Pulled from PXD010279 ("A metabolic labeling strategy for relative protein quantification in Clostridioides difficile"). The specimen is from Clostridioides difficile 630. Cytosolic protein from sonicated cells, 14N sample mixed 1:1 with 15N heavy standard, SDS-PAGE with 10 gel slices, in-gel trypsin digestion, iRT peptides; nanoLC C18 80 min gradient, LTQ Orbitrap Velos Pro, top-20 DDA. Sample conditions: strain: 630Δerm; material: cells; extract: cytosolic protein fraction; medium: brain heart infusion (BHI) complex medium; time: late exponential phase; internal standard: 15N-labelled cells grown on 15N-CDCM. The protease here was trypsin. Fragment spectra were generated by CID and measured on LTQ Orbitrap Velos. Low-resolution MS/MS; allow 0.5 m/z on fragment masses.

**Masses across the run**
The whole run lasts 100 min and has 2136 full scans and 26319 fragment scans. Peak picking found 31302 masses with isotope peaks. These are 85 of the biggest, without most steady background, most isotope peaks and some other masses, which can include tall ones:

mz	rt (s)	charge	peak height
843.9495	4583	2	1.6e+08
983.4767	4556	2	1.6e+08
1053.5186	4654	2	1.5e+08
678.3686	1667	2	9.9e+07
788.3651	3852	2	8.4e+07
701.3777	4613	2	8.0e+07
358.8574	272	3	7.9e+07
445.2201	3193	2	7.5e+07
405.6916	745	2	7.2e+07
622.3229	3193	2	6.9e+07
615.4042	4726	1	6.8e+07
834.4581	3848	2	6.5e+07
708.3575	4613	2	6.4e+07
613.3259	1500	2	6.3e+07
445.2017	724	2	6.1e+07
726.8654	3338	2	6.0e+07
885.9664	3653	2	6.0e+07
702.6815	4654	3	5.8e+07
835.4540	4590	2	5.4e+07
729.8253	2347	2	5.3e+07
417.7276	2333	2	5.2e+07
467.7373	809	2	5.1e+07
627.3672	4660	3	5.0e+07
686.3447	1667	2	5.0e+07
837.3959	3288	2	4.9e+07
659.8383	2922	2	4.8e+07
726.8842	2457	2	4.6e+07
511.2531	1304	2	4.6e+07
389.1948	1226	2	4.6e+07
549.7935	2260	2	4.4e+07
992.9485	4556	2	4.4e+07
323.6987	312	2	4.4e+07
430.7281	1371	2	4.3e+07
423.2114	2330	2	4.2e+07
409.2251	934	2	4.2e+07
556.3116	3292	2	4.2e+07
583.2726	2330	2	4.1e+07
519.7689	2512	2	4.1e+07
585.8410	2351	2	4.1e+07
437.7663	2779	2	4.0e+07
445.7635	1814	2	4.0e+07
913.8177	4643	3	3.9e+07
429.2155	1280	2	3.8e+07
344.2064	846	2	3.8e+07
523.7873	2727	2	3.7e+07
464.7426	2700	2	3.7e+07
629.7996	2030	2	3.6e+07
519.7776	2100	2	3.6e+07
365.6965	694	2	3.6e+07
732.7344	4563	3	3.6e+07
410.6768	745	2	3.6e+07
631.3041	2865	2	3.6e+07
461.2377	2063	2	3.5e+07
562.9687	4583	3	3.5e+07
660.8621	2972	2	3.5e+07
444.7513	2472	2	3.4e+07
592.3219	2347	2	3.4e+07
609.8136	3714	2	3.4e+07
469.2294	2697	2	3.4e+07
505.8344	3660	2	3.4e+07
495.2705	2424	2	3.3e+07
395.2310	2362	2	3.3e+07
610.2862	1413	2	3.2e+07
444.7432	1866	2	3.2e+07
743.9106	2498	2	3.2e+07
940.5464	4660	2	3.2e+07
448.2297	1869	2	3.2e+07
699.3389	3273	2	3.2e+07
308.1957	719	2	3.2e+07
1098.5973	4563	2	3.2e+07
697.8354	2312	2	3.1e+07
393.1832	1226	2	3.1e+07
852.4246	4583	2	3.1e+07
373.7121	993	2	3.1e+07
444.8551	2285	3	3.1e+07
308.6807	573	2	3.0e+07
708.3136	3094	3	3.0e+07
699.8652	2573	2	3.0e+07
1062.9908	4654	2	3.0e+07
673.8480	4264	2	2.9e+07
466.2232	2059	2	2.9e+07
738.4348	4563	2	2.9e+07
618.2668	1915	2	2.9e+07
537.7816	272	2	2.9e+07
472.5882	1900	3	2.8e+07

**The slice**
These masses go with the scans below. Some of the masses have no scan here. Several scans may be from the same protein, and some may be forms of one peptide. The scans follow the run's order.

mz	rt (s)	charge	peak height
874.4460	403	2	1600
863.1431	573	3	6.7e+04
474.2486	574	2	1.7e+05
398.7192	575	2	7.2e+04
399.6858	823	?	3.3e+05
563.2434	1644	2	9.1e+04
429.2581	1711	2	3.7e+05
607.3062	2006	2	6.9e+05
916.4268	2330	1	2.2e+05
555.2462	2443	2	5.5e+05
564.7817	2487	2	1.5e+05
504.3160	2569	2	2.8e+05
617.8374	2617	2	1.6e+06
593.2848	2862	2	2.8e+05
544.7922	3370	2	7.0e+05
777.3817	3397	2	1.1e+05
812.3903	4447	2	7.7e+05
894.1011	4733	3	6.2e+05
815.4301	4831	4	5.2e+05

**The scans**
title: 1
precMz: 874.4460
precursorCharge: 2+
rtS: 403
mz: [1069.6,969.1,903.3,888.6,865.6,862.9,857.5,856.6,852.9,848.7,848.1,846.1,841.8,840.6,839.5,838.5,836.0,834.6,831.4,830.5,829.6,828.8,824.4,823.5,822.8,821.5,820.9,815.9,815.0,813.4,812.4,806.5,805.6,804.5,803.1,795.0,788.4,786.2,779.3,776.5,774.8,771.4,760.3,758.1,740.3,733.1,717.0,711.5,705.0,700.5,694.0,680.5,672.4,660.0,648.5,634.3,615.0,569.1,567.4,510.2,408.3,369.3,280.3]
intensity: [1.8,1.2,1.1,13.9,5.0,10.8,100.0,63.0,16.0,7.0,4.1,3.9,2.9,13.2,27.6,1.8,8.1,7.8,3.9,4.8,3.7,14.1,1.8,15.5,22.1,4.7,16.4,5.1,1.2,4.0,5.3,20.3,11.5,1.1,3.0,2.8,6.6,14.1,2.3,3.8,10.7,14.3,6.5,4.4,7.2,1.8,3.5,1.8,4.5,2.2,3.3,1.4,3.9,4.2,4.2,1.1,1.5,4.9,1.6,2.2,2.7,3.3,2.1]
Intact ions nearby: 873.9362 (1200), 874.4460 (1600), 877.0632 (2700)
Best hit: unknown

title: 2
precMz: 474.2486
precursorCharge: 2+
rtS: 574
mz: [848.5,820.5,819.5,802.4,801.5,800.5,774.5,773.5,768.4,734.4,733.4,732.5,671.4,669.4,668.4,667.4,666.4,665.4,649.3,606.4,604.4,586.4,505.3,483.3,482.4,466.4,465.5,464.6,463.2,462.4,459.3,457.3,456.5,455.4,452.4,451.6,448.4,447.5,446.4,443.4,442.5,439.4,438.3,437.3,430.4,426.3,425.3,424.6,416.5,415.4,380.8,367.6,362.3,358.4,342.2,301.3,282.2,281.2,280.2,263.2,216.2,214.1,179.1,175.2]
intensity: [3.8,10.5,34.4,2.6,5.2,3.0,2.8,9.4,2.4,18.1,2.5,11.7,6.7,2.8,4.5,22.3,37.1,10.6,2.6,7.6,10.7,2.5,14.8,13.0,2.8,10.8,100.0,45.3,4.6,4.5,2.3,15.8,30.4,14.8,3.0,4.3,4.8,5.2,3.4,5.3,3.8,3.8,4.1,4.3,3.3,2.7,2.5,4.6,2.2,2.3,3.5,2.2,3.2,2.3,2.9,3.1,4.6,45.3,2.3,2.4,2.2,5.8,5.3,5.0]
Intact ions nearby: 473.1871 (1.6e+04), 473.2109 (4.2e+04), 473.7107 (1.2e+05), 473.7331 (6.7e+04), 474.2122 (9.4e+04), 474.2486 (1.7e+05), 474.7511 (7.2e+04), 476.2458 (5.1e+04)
Best hit: KSQVGTGDR (0.99)
What each peak is: 175.2 is y1 +R | 505.3 is y5 | 604.4 is y6 +V | 732.5 is y7 +Q | 819.5 is y8 +S | 216.2 is b2 +KS | 443.4 is b4 +QV | 773.5 is b8 | 430.4 is y4-H2O | 586.4 is y6-H2O | 801.5 is y8-H2O | 425.3 is b4-H2O | 426.3 is b4-NH3 | 482.4 is b5-H2O | 483.3 is b5-NH3 | 465.5 is precursor-H2O 2+ | 733.4 is y7 M+1 | 774.5 is b8 M+1 | 820.5 is y8 M+1

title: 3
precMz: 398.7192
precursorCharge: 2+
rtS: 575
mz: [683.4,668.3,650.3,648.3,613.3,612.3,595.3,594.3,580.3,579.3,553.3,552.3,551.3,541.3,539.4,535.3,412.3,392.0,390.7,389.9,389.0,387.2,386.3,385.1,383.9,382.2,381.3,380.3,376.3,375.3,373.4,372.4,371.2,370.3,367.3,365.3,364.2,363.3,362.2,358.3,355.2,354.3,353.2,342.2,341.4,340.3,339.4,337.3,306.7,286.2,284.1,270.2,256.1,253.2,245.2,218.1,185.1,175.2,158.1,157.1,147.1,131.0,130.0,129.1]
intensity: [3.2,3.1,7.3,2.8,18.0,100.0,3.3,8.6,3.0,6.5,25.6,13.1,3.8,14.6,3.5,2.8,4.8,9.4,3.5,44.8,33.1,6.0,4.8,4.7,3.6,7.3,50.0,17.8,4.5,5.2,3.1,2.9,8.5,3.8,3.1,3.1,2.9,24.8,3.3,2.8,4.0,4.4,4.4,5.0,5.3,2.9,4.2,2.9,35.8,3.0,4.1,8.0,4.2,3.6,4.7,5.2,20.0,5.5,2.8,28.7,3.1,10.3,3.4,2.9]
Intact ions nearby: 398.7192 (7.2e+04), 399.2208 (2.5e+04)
Best hit: ALAEQHK (0.95)
What each peak is: 147.1 is y1 +K | 284.1 is y2 +H | 412.3 is y3 +Q | 541.3 is y4 +E | 612.3 is y5 +A | 306.7 is y5 2+ | 363.3 is y6 2+ +L | 185.1 is b2 +AL | 256.1 is b3 +A | 385.1 is b4 +E | 650.3 is b6 +QH | 129.1 is y1-H2O | 594.3 is y5-H2O | 157.1 is a2 | 389.9 is precursor-H2O 2+ | 613.3 is y5 M+1

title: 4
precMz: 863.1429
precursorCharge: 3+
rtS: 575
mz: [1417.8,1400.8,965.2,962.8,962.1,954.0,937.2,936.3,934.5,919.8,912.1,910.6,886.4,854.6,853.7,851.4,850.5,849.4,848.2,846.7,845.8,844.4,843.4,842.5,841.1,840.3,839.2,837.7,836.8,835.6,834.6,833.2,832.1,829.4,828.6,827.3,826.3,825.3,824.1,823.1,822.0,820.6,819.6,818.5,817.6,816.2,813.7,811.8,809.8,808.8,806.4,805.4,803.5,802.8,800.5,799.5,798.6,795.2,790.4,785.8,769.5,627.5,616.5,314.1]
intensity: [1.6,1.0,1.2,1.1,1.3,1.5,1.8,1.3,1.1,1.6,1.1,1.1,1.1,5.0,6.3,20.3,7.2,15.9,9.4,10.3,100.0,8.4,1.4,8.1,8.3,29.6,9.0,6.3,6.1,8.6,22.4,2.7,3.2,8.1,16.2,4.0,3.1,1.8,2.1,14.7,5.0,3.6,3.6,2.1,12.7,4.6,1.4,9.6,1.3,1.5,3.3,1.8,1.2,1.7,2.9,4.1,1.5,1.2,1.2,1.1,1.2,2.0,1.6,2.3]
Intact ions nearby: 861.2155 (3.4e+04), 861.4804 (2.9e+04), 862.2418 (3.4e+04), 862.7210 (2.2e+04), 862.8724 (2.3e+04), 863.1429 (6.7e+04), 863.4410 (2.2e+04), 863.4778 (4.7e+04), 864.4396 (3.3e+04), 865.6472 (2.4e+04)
Best hit: unassigned

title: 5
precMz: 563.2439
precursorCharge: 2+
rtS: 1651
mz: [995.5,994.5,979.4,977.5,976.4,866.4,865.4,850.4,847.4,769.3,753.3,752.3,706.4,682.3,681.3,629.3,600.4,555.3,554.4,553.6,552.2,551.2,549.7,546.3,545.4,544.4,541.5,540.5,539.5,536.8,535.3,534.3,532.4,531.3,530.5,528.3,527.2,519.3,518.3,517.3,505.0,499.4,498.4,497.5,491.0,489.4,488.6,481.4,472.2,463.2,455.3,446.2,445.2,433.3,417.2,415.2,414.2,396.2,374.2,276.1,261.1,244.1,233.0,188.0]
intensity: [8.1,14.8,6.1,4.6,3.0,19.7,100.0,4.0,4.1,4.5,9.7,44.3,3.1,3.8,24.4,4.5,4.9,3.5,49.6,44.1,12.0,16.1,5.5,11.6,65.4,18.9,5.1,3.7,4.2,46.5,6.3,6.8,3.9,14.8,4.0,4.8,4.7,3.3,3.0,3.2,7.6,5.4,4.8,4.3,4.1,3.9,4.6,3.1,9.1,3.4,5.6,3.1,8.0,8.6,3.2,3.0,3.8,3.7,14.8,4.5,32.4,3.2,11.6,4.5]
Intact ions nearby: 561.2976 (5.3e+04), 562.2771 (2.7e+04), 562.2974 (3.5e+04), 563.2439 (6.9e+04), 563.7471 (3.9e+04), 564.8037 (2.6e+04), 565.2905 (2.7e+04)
Best hit: MELAEM[Oxidation]EEK (0.99)
What each peak is: 276.1 is y2 +EK | 552.2 is y4 +M[Oxidation]E | 681.3 is y5 +E | 752.3 is y6 +A | 865.4 is y7 +L | 433.3 is y7 2+ | 994.5 is y8 +E | 261.1 is b2 +ME | 374.2 is b3 +L | 445.2 is b4 +A | 850.4 is b7 +EM[Oxidation]E | 979.4 is b8 +E | 847.4 is y7-H2O | 976.4 is y8-H2O | 977.5 is y8-NH3 | 233.0 is a2 | 417.2 is a4 | 554.4 is precursor-H2O 2+ | 446.2 is b4 M+1 | 682.3 is y5 M+1 | 753.3 is y6 M+1 | 866.4 is y7 M+1 | 995.5 is y8 M+1

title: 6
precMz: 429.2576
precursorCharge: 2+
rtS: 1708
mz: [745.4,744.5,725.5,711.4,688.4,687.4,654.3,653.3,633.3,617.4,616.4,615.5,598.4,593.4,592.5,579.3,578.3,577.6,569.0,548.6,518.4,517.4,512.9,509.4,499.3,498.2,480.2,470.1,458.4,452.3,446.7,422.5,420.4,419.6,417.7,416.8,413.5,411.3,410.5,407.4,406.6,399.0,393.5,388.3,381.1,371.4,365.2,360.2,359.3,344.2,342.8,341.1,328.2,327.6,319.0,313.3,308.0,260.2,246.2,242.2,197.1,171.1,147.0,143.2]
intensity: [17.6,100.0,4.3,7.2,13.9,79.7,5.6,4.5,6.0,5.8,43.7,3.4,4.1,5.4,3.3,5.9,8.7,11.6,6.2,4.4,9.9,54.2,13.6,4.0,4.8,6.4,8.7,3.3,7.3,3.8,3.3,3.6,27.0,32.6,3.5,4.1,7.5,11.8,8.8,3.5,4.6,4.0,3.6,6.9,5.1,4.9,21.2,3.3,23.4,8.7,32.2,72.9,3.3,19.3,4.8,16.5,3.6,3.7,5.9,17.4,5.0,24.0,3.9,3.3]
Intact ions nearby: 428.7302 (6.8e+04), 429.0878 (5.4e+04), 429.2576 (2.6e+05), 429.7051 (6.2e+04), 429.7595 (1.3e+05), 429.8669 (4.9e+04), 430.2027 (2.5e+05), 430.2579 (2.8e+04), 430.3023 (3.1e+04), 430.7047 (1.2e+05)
Best hit: IGAVEQLK (0.99)
What each peak is: 147.0 is y1 +K | 260.2 is y2 +L | 388.3 is y3 +Q | 517.4 is y4 +E | 616.4 is y5 +V | 687.4 is y6 +A | 344.2 is y6 2+ | 744.5 is y7 +G | 171.1 is b2 +IG | 242.2 is b3 +A | 711.4 is b7 | 452.3 is b5-H2O | 143.2 is a2 | 313.3 is a4 | 518.4 is y4 M+1 | 617.4 is y5 M+1 | 688.4 is y6 M+1 | 745.4 is y7 M+1

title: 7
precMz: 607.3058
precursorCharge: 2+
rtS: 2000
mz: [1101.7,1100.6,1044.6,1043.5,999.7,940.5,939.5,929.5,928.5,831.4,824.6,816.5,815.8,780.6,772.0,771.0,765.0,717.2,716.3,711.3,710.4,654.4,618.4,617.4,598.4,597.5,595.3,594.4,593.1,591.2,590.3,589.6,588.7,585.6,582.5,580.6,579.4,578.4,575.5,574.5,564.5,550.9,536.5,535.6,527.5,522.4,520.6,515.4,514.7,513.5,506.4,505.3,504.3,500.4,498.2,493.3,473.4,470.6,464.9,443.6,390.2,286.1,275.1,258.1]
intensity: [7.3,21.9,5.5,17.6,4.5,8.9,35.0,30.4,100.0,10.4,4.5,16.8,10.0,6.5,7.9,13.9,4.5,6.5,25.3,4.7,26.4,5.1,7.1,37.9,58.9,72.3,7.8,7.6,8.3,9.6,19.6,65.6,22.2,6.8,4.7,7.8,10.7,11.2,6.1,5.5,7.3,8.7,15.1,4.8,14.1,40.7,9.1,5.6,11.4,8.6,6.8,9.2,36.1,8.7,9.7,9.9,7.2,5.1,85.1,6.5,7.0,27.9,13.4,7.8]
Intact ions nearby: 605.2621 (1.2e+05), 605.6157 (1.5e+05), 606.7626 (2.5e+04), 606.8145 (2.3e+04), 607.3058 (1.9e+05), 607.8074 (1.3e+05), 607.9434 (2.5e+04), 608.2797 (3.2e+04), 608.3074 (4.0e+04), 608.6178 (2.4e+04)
Best hit: IGDPDVINDQK (0.99)
What each peak is: 275.1 is y2 +QK | 390.2 is y3 +D | 504.3 is y4 +N | 617.4 is y5 +I | 831.4 is y7 +DV | 928.5 is y8 +P | 464.9 is y8 2+ | 1043.5 is y9 +D | 522.4 is y9 2+ | 1100.6 is y10 +G | 550.9 is y10 2+ | 286.1 is b3 +IGD | 498.2 is b5 +PD | 710.4 is b7 +VI | 824.6 is b8 +N | 939.5 is b9 +D | 505.3 is y4 M+1 | 618.4 is y5 M+1 | 711.3 is b7 M+1 | 929.5 is y8 M+1 | 940.5 is b9 M+1 | 1044.6 is y9 M+1 | 1101.7 is y10 M+1

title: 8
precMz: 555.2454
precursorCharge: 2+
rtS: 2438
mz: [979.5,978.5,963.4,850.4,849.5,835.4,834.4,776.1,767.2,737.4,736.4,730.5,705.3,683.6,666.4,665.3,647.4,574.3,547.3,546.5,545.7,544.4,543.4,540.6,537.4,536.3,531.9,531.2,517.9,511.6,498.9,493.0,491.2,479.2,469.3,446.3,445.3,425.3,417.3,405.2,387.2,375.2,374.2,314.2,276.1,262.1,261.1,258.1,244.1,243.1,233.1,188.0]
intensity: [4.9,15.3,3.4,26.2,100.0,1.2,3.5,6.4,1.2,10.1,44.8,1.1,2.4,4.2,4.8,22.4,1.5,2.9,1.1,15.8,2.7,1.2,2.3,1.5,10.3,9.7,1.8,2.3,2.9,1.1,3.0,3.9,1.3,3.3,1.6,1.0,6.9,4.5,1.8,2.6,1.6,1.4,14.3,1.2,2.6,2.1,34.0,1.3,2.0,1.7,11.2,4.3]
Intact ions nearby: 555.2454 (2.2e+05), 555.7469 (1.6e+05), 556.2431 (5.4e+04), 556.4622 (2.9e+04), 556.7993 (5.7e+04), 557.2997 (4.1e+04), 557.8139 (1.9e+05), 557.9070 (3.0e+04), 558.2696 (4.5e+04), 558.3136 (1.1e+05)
Compared with scan 5, this peptide measures about 16.00 Da lighter. Shared peaks include scan 5's b2, b3, b4 and y2. Moved by the same mass: scan 5's b7 to 834.4, b8 to 963.4, y4 to 536.3, y5 to 665.3, y6 to 736.4.
Best hit: MELAEMEEK (0.99)
What each peak is: 276.1 is y2 +EK | 405.2 is y3 +E | 536.3 is y4 +M | 665.3 is y5 +E | 736.4 is y6 +A | 849.5 is y7 +L | 425.3 is y7 2+ | 978.5 is y8 +E | 261.1 is b2 +ME | 374.2 is b3 +L | 445.3 is b4 +A | 574.3 is b5 +E | 705.3 is b6 +M | 834.4 is b7 +E | 963.4 is b8 +E | 244.1 is b2-NH3 | 233.1 is a2 | 546.5 is precursor-H2O 2+ | 375.2 is b3 M+1 | 446.3 is b4 M+1 | 666.4 is y5 M+1 | 737.4 is y6 M+1 | 835.4 is b7 M+1 | 850.4 is y7 M+1 | 979.5 is y8 M+1

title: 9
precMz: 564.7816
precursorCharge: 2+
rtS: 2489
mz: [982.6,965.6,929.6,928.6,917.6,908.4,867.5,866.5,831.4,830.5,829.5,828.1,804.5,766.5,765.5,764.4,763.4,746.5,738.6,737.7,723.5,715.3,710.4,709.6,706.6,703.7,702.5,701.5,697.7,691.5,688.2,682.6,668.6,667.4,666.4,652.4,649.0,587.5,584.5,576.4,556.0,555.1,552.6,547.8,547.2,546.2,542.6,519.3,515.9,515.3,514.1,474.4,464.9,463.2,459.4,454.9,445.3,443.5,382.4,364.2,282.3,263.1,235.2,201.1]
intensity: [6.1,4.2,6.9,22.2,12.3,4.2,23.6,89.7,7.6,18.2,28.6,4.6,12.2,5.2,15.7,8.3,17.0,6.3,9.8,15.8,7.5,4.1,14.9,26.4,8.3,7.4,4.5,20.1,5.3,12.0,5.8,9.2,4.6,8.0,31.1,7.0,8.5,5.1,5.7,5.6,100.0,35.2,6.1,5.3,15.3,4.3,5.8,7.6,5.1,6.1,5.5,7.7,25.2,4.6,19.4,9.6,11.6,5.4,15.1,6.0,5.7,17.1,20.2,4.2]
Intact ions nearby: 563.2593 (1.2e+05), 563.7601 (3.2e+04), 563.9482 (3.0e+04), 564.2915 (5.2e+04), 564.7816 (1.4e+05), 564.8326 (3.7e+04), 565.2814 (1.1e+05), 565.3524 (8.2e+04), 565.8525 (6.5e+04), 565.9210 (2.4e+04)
Best hit: YVTVFEENK (0.99)
What each peak is: 519.3 is y4 | 666.4 is y5 +F | 765.5 is y6 +V | 866.5 is y7 +T | 263.1 is b2 +YV | 364.2 is b3 +T | 463.2 is b4 +V | 982.6 is b8 | 445.3 is b4-H2O | 235.2 is a2 | 556.0 is precursor-H2O 2+ | 667.4 is y5 M+1 | 766.5 is y6 M+1 | 867.5 is y7 M+1

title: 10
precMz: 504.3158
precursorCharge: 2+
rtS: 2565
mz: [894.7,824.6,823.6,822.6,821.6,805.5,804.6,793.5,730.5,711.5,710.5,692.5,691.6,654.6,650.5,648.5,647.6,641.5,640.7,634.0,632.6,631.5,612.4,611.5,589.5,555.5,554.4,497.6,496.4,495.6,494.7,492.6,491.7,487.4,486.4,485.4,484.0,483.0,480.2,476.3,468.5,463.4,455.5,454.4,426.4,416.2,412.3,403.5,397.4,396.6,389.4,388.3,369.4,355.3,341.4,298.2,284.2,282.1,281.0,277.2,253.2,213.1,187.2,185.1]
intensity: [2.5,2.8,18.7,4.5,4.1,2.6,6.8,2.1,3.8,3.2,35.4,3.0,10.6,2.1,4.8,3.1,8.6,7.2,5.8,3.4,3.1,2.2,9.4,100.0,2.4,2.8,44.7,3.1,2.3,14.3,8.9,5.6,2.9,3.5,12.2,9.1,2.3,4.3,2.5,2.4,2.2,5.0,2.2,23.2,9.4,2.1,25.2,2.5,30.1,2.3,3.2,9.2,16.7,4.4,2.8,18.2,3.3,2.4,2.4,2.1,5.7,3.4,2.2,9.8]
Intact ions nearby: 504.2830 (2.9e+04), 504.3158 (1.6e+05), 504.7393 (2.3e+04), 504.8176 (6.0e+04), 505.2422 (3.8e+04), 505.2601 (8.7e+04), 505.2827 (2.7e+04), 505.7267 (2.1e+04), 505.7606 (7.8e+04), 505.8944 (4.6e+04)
Best hit: IALVGPPGVGK (0.99)
What each peak is: 554.4 is y6 | 611.5 is y7 +G | 710.5 is y8 +V | 823.6 is y9 +L | 412.3 is y9 2+ | 894.7 is y10 +A | 185.1 is b2 +IA | 298.2 is b3 +L | 397.4 is b4 +V | 454.4 is b5 +G | 648.5 is b7 +PP | 804.6 is b9 +GV | 187.2 is y2-NH3 | 369.4 is a4 | 426.4 is a5 | 495.6 is precursor-H2O 2+ | 455.5 is b5 M+1 | 555.5 is y6 M+1 | 612.4 is y7 M+1 | 711.5 is y8 M+1 | 824.6 is y9 M+1

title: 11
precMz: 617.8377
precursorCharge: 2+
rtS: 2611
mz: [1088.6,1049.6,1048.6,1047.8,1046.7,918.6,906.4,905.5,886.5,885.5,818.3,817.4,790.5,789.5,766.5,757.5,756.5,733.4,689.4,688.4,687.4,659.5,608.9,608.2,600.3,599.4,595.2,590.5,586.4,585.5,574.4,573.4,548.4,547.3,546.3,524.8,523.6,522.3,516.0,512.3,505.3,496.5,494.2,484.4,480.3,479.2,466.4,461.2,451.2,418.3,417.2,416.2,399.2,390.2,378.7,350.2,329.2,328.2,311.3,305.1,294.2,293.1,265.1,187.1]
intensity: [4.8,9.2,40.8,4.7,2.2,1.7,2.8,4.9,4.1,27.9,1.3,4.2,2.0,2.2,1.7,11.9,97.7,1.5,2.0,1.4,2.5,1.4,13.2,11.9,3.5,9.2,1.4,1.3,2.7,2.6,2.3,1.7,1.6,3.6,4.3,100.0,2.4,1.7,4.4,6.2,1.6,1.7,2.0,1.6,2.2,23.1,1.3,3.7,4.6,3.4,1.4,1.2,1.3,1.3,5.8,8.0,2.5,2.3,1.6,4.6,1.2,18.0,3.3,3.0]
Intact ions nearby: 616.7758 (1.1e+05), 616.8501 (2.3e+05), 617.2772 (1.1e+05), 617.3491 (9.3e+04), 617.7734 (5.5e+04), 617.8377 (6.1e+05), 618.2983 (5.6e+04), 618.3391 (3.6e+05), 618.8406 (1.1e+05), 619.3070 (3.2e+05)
Best hit: SVYEPLQTGIK (0.99)
What each peak is: 418.3 is y4 | 546.3 is y5 +Q | 756.5 is y7 +PL | 378.7 is y7 2+ | 885.5 is y8 +E | 1048.6 is y9 +Y | 524.8 is y9 2+ | 574.4 is y10 2+ +V | 187.1 is b2 +SV | 350.2 is b3 +Y | 479.2 is b4 +E | 689.4 is b6 +PL | 817.4 is b7 +Q | 1088.6 is b10 +TGI | 461.2 is b4-H2O | 451.2 is a4 | 789.5 is a7 | 608.9 is precursor-H2O 2+ | 480.3 is b4 M+1 | 757.5 is y7 M+1 | 818.3 is b7 M+1 | 886.5 is y8 M+1 | 1049.6 is y9 M+1

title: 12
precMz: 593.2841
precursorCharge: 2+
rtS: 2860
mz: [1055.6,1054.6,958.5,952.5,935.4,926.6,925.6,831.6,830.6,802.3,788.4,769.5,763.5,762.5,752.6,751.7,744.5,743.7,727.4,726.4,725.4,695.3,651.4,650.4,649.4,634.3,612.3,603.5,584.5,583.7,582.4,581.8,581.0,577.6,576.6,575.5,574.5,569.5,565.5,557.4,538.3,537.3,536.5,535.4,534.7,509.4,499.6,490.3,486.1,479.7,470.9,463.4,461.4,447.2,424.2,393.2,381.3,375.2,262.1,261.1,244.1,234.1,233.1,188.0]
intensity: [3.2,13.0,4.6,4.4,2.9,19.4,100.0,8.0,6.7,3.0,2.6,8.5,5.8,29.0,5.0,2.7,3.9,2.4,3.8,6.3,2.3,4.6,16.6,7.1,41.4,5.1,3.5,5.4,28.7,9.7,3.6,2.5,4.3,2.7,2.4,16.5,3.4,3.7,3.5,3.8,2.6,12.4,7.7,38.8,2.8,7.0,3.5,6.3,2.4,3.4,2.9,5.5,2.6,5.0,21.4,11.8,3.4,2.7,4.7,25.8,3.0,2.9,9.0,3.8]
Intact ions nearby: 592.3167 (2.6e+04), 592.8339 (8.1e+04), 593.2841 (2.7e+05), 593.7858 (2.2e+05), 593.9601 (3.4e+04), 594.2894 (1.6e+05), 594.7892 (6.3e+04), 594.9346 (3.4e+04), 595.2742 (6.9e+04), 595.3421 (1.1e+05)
Best hit: MEYLNPGFSK (0.99)
What each peak is: 381.3 is y3 +FSK | 535.4 is y5 +PG | 649.4 is y6 +N | 762.5 is y7 +L | 925.6 is y8 +Y | 463.4 is y8 2+ | 1054.6 is y9 +E | 261.1 is b2 +ME | 424.2 is b3 +Y | 537.3 is b4 +L | 651.4 is b5 +N | 952.5 is b8 +PGF | 744.5 is y7-H2O | 634.3 is b5-NH3 | 788.4 is b7-NH3 | 935.4 is b8-NH3 | 233.1 is a2 | 509.4 is a4 | 584.5 is precursor-H2O 2+ | 536.5 is y5 M+1 | 538.3 is b4 M+1 | 650.4 is y6 M+1 | 763.5 is y7 M+1 | 926.6 is y8 M+1 | 1055.6 is y9 M+1

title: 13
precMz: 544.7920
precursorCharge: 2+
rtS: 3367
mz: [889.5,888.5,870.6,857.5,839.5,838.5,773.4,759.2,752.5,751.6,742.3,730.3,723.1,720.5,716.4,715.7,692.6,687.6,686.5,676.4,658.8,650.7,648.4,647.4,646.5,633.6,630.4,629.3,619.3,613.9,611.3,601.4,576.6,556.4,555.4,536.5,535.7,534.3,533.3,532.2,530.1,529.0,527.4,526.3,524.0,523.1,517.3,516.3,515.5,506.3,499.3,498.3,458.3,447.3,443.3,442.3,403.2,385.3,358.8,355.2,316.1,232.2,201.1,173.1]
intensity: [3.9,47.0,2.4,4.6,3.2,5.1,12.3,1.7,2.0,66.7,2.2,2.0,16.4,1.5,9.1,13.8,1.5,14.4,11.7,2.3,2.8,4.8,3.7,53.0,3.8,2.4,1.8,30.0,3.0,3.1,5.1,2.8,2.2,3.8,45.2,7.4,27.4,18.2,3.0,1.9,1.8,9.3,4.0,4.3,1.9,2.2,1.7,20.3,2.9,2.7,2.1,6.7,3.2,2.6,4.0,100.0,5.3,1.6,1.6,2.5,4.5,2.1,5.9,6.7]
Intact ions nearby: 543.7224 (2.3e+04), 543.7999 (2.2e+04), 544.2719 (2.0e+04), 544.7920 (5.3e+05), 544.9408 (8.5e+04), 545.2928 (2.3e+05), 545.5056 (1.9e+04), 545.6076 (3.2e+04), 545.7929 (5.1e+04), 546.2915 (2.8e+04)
Best hit: SIDSMIPIGR (0.99)
What each peak is: 232.2 is y2 +GR | 442.3 is y4 +PI | 555.4 is y5 +I | 686.5 is y6 +M | 773.4 is y7 +S | 888.5 is y8 +D | 201.1 is b2 +SI | 316.1 is b3 +D | 403.2 is b4 +S | 534.3 is b5 +M | 647.4 is b6 +I | 857.5 is b8 +PI | 870.6 is y8-H2O | 516.3 is b5-H2O | 629.3 is b6-H2O | 173.1 is a2 | 506.3 is a5 | 619.3 is a6 | 716.4 is a7 | 535.7 is precursor-H2O 2+ | 443.3 is y4 M+1 | 517.3 is b5-H2O M+1 | 556.4 is y5 M+1 | 630.4 is b6-H2O M+1 | 648.4 is b6 M+1 | 889.5 is y8 M+1

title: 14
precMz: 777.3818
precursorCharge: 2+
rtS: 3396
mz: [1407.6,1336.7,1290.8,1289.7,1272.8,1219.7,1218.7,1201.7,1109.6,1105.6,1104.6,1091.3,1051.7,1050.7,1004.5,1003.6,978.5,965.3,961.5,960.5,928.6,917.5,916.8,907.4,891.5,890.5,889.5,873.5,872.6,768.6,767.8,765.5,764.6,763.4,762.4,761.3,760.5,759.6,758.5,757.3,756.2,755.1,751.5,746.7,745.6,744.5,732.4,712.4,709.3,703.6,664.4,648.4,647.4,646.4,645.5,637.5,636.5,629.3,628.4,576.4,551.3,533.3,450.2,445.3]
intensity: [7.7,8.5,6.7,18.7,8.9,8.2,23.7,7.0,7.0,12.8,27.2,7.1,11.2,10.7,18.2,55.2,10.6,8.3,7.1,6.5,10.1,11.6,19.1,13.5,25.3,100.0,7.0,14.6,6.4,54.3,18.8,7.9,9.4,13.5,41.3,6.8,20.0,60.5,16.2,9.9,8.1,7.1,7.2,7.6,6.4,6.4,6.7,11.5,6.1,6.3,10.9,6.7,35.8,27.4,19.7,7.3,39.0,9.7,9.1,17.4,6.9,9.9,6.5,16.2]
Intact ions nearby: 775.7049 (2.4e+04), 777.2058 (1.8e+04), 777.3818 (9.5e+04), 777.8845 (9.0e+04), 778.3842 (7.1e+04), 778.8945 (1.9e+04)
Best hit: YTANTIQDAMNLAK (0.99)
What each peak is: 445.3 is y4 | 576.4 is y5 +M | 647.4 is y6 +A | 762.4 is y7 +D | 890.5 is y8 +Q | 1003.6 is y9 +I | 1104.6 is y10 +T | 1218.7 is y11 +N | 1289.7 is y12 +A | 645.5 is y12 2+ | 450.2 is b4 | 551.3 is b5 +T | 664.4 is b6 +I | 907.4 is b8 +QD | 978.5 is b9 +A | 1109.6 is b10 +M | 1336.7 is b12 +NL | 1407.6 is b13 +A | 629.3 is y6-H2O | 744.5 is y7-H2O | 872.6 is y8-H2O | 873.5 is y8-NH3 | 1201.7 is y11-NH3 | 636.5 is y12-H2O 2+ | 533.3 is b5-H2O | 646.4 is b6-H2O | 889.5 is b8-H2O | 960.5 is b9-H2O | 961.5 is b9-NH3 | 768.6 is precursor-H2O 2+ | 648.4 is y6 M+1 | 763.4 is y7 M+1 | 891.5 is y8 M+1 | 1004.5 is y9 M+1 | 1105.6 is y10 M+1 | 1219.7 is y11 M+1 | 1290.8 is y12 M+1

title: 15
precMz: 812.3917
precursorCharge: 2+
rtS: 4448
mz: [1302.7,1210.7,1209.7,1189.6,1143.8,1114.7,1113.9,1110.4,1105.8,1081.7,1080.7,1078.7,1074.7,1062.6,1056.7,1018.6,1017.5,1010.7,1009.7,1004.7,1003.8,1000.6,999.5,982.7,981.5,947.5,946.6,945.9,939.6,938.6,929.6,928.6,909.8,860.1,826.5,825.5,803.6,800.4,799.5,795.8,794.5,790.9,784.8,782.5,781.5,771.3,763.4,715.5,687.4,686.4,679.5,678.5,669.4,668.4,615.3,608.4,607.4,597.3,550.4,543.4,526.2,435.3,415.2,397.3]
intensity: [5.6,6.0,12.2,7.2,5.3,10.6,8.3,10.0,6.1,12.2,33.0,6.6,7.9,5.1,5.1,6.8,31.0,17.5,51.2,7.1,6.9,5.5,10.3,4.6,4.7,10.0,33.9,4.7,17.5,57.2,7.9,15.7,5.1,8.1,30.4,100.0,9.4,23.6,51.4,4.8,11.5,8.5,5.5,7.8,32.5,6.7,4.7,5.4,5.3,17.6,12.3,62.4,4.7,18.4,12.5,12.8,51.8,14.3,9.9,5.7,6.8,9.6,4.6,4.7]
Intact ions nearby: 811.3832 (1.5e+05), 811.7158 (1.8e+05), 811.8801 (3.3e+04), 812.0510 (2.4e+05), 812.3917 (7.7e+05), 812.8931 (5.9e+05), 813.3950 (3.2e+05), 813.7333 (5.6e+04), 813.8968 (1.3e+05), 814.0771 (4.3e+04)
Best hit: GGAGGDEAALFAGDLFR (0.99)
What each peak is: 435.3 is y3 +LFR | 550.4 is y4 +D | 607.4 is y5 +G | 678.5 is y6 +A | 825.5 is y7 +F | 938.6 is y8 +L | 1009.7 is y9 +A | 1080.7 is y10 +A | 1209.7 is y11 +E | 415.2 is b6 | 615.3 is b8 +EA | 686.4 is b9 +A | 799.5 is b10 +L | 946.6 is b11 +F | 1017.5 is b12 +A | 1074.7 is b13 +G | 1189.6 is b14 +D | 1302.7 is b15 +L | 1062.6 is y10-H2O | 397.3 is b6-H2O | 526.2 is b7-H2O | 597.3 is b8-H2O | 668.4 is b9-H2O | 781.5 is b10-H2O | 928.6 is b11-H2O | 999.5 is b12-H2O | 1056.7 is b13-H2O | 803.6 is precursor-H2O 2+ | 608.4 is y5 M+1 | 679.5 is y6 M+1 | 687.4 is b9 M+1 | 782.5 is b10-H2O M+1 | 800.4 is b10 M+1 | 826.5 is y7 M+1 | 929.6 is b11-H2O M+1 | 939.6 is y8 M+1 | 947.5 is b11 M+1 | 1010.7 is y9 M+1 | 1018.6 is b12 M+1 | 1081.7 is y10 M+1 | 1210.7 is y11 M+1

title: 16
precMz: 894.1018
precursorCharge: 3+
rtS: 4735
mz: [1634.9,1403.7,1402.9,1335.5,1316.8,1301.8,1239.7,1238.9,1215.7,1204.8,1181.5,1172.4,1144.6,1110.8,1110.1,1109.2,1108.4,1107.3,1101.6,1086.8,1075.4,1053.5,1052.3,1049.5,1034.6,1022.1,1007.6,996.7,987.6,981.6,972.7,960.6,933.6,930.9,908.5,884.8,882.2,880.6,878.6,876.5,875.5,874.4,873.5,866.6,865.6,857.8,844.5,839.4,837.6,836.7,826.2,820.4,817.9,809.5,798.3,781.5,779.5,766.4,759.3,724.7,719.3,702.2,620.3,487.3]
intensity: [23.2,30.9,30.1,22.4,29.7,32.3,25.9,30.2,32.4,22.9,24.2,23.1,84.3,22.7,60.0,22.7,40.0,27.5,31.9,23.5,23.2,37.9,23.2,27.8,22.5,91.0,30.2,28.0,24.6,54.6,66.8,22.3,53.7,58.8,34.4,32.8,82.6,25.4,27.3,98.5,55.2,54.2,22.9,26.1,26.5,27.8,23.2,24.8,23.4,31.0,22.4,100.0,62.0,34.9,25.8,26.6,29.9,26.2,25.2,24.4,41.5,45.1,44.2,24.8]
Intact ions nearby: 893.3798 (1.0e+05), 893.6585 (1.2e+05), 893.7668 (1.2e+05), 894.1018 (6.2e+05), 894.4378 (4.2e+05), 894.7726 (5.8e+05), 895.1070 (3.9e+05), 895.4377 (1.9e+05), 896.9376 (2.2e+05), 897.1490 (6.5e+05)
Best hit: LDAFLDGDIDEMIDALITVDQTEK (0.90)
What each peak is: 620.3 is y5 | 719.3 is y6 +V | 820.4 is y7 +T | 933.6 is y8 +I | 960.6 is b9 | 1075.4 is b10 +D | 1204.8 is b11 +E | 1335.5 is b12 +M | 724.7 is b13 2+ +I | 1634.9 is b15 +DA | 817.9 is b15 2+ | 874.4 is b16 2+ +L | 930.9 is b17 2+ +I | 981.6 is b18 2+ +T | 487.3 is y4-H2O | 865.6 is b16-H2O 2+ | 972.7 is b18-H2O 2+ | 1022.1 is b19-H2O 2+

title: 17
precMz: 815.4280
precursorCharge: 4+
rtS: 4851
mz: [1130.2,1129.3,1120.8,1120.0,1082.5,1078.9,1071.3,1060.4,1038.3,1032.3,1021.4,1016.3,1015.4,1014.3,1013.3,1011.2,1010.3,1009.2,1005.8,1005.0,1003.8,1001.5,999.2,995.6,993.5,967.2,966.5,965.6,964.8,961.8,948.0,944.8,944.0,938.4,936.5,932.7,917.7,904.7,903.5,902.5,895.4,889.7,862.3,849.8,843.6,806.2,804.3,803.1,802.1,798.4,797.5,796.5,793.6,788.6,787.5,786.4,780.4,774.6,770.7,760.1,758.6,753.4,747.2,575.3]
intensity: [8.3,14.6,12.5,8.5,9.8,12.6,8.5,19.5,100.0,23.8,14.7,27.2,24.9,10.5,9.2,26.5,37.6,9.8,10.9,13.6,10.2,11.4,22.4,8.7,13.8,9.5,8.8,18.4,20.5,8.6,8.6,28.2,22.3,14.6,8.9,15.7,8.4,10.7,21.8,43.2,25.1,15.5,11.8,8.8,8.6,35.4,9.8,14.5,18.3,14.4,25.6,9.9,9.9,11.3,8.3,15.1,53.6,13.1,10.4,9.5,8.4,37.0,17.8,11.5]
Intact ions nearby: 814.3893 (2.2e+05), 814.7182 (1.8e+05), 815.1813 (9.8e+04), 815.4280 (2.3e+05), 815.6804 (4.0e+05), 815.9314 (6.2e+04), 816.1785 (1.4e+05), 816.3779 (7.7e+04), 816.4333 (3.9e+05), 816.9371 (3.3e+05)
Best hit: no confident match

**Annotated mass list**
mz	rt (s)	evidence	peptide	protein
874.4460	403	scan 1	unassigned	-
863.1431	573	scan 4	unassigned	-
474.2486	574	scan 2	KSQVGTGDR	prfA
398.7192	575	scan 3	ALAEQHK	prfA
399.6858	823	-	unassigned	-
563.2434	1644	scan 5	MELAEM[Oxidation]EEK	prfA
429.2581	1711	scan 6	IGAVEQLK	flhF
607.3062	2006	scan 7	IGDPDVINDQK	prfA
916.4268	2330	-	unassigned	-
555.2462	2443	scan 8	MELAEMEEK	prfA
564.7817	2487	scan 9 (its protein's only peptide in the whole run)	YVTVFEENK	dxr (rests on one peptide)
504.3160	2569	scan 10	IALVGPPGVGK	flhF
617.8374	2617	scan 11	SVYEPLQTGIK	atpA
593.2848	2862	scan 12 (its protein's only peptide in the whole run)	MEYLNPGFSK	cysM (rests on one peptide)
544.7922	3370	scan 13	SIDSMIPIGR	atpA
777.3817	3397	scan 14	YTANTIQDAMNLAK	flhF
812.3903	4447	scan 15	GGAGGDEAALFAGDLFR	prfA
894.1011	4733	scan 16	LDAFLDGDIDEMIDALITVDQTEK	prfA
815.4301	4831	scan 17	unassigned	-

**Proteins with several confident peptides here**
- Scans 2, 3, 5, 7, 8, 15 and 16: 6 peptides of Peptide chain release factor 1 (prfA, Q180Y2). These scans cover residues 19-29, 79-87, 116-132, 280-286, 293-301 and 327-350 of its 354 residues.
- Scans 6, 10 and 14: 3 peptides of Flagellar biosynthesis protein FlhF (flhF, Q18D08). These scans cover residues 6-19, 146-156 and 185-192 of its 338 residues.
- Scans 11 and 13: 2 peptides of ATP synthase subunit alpha (atpA, Q180W8). These scans cover residues 141-161 of its 500 residues.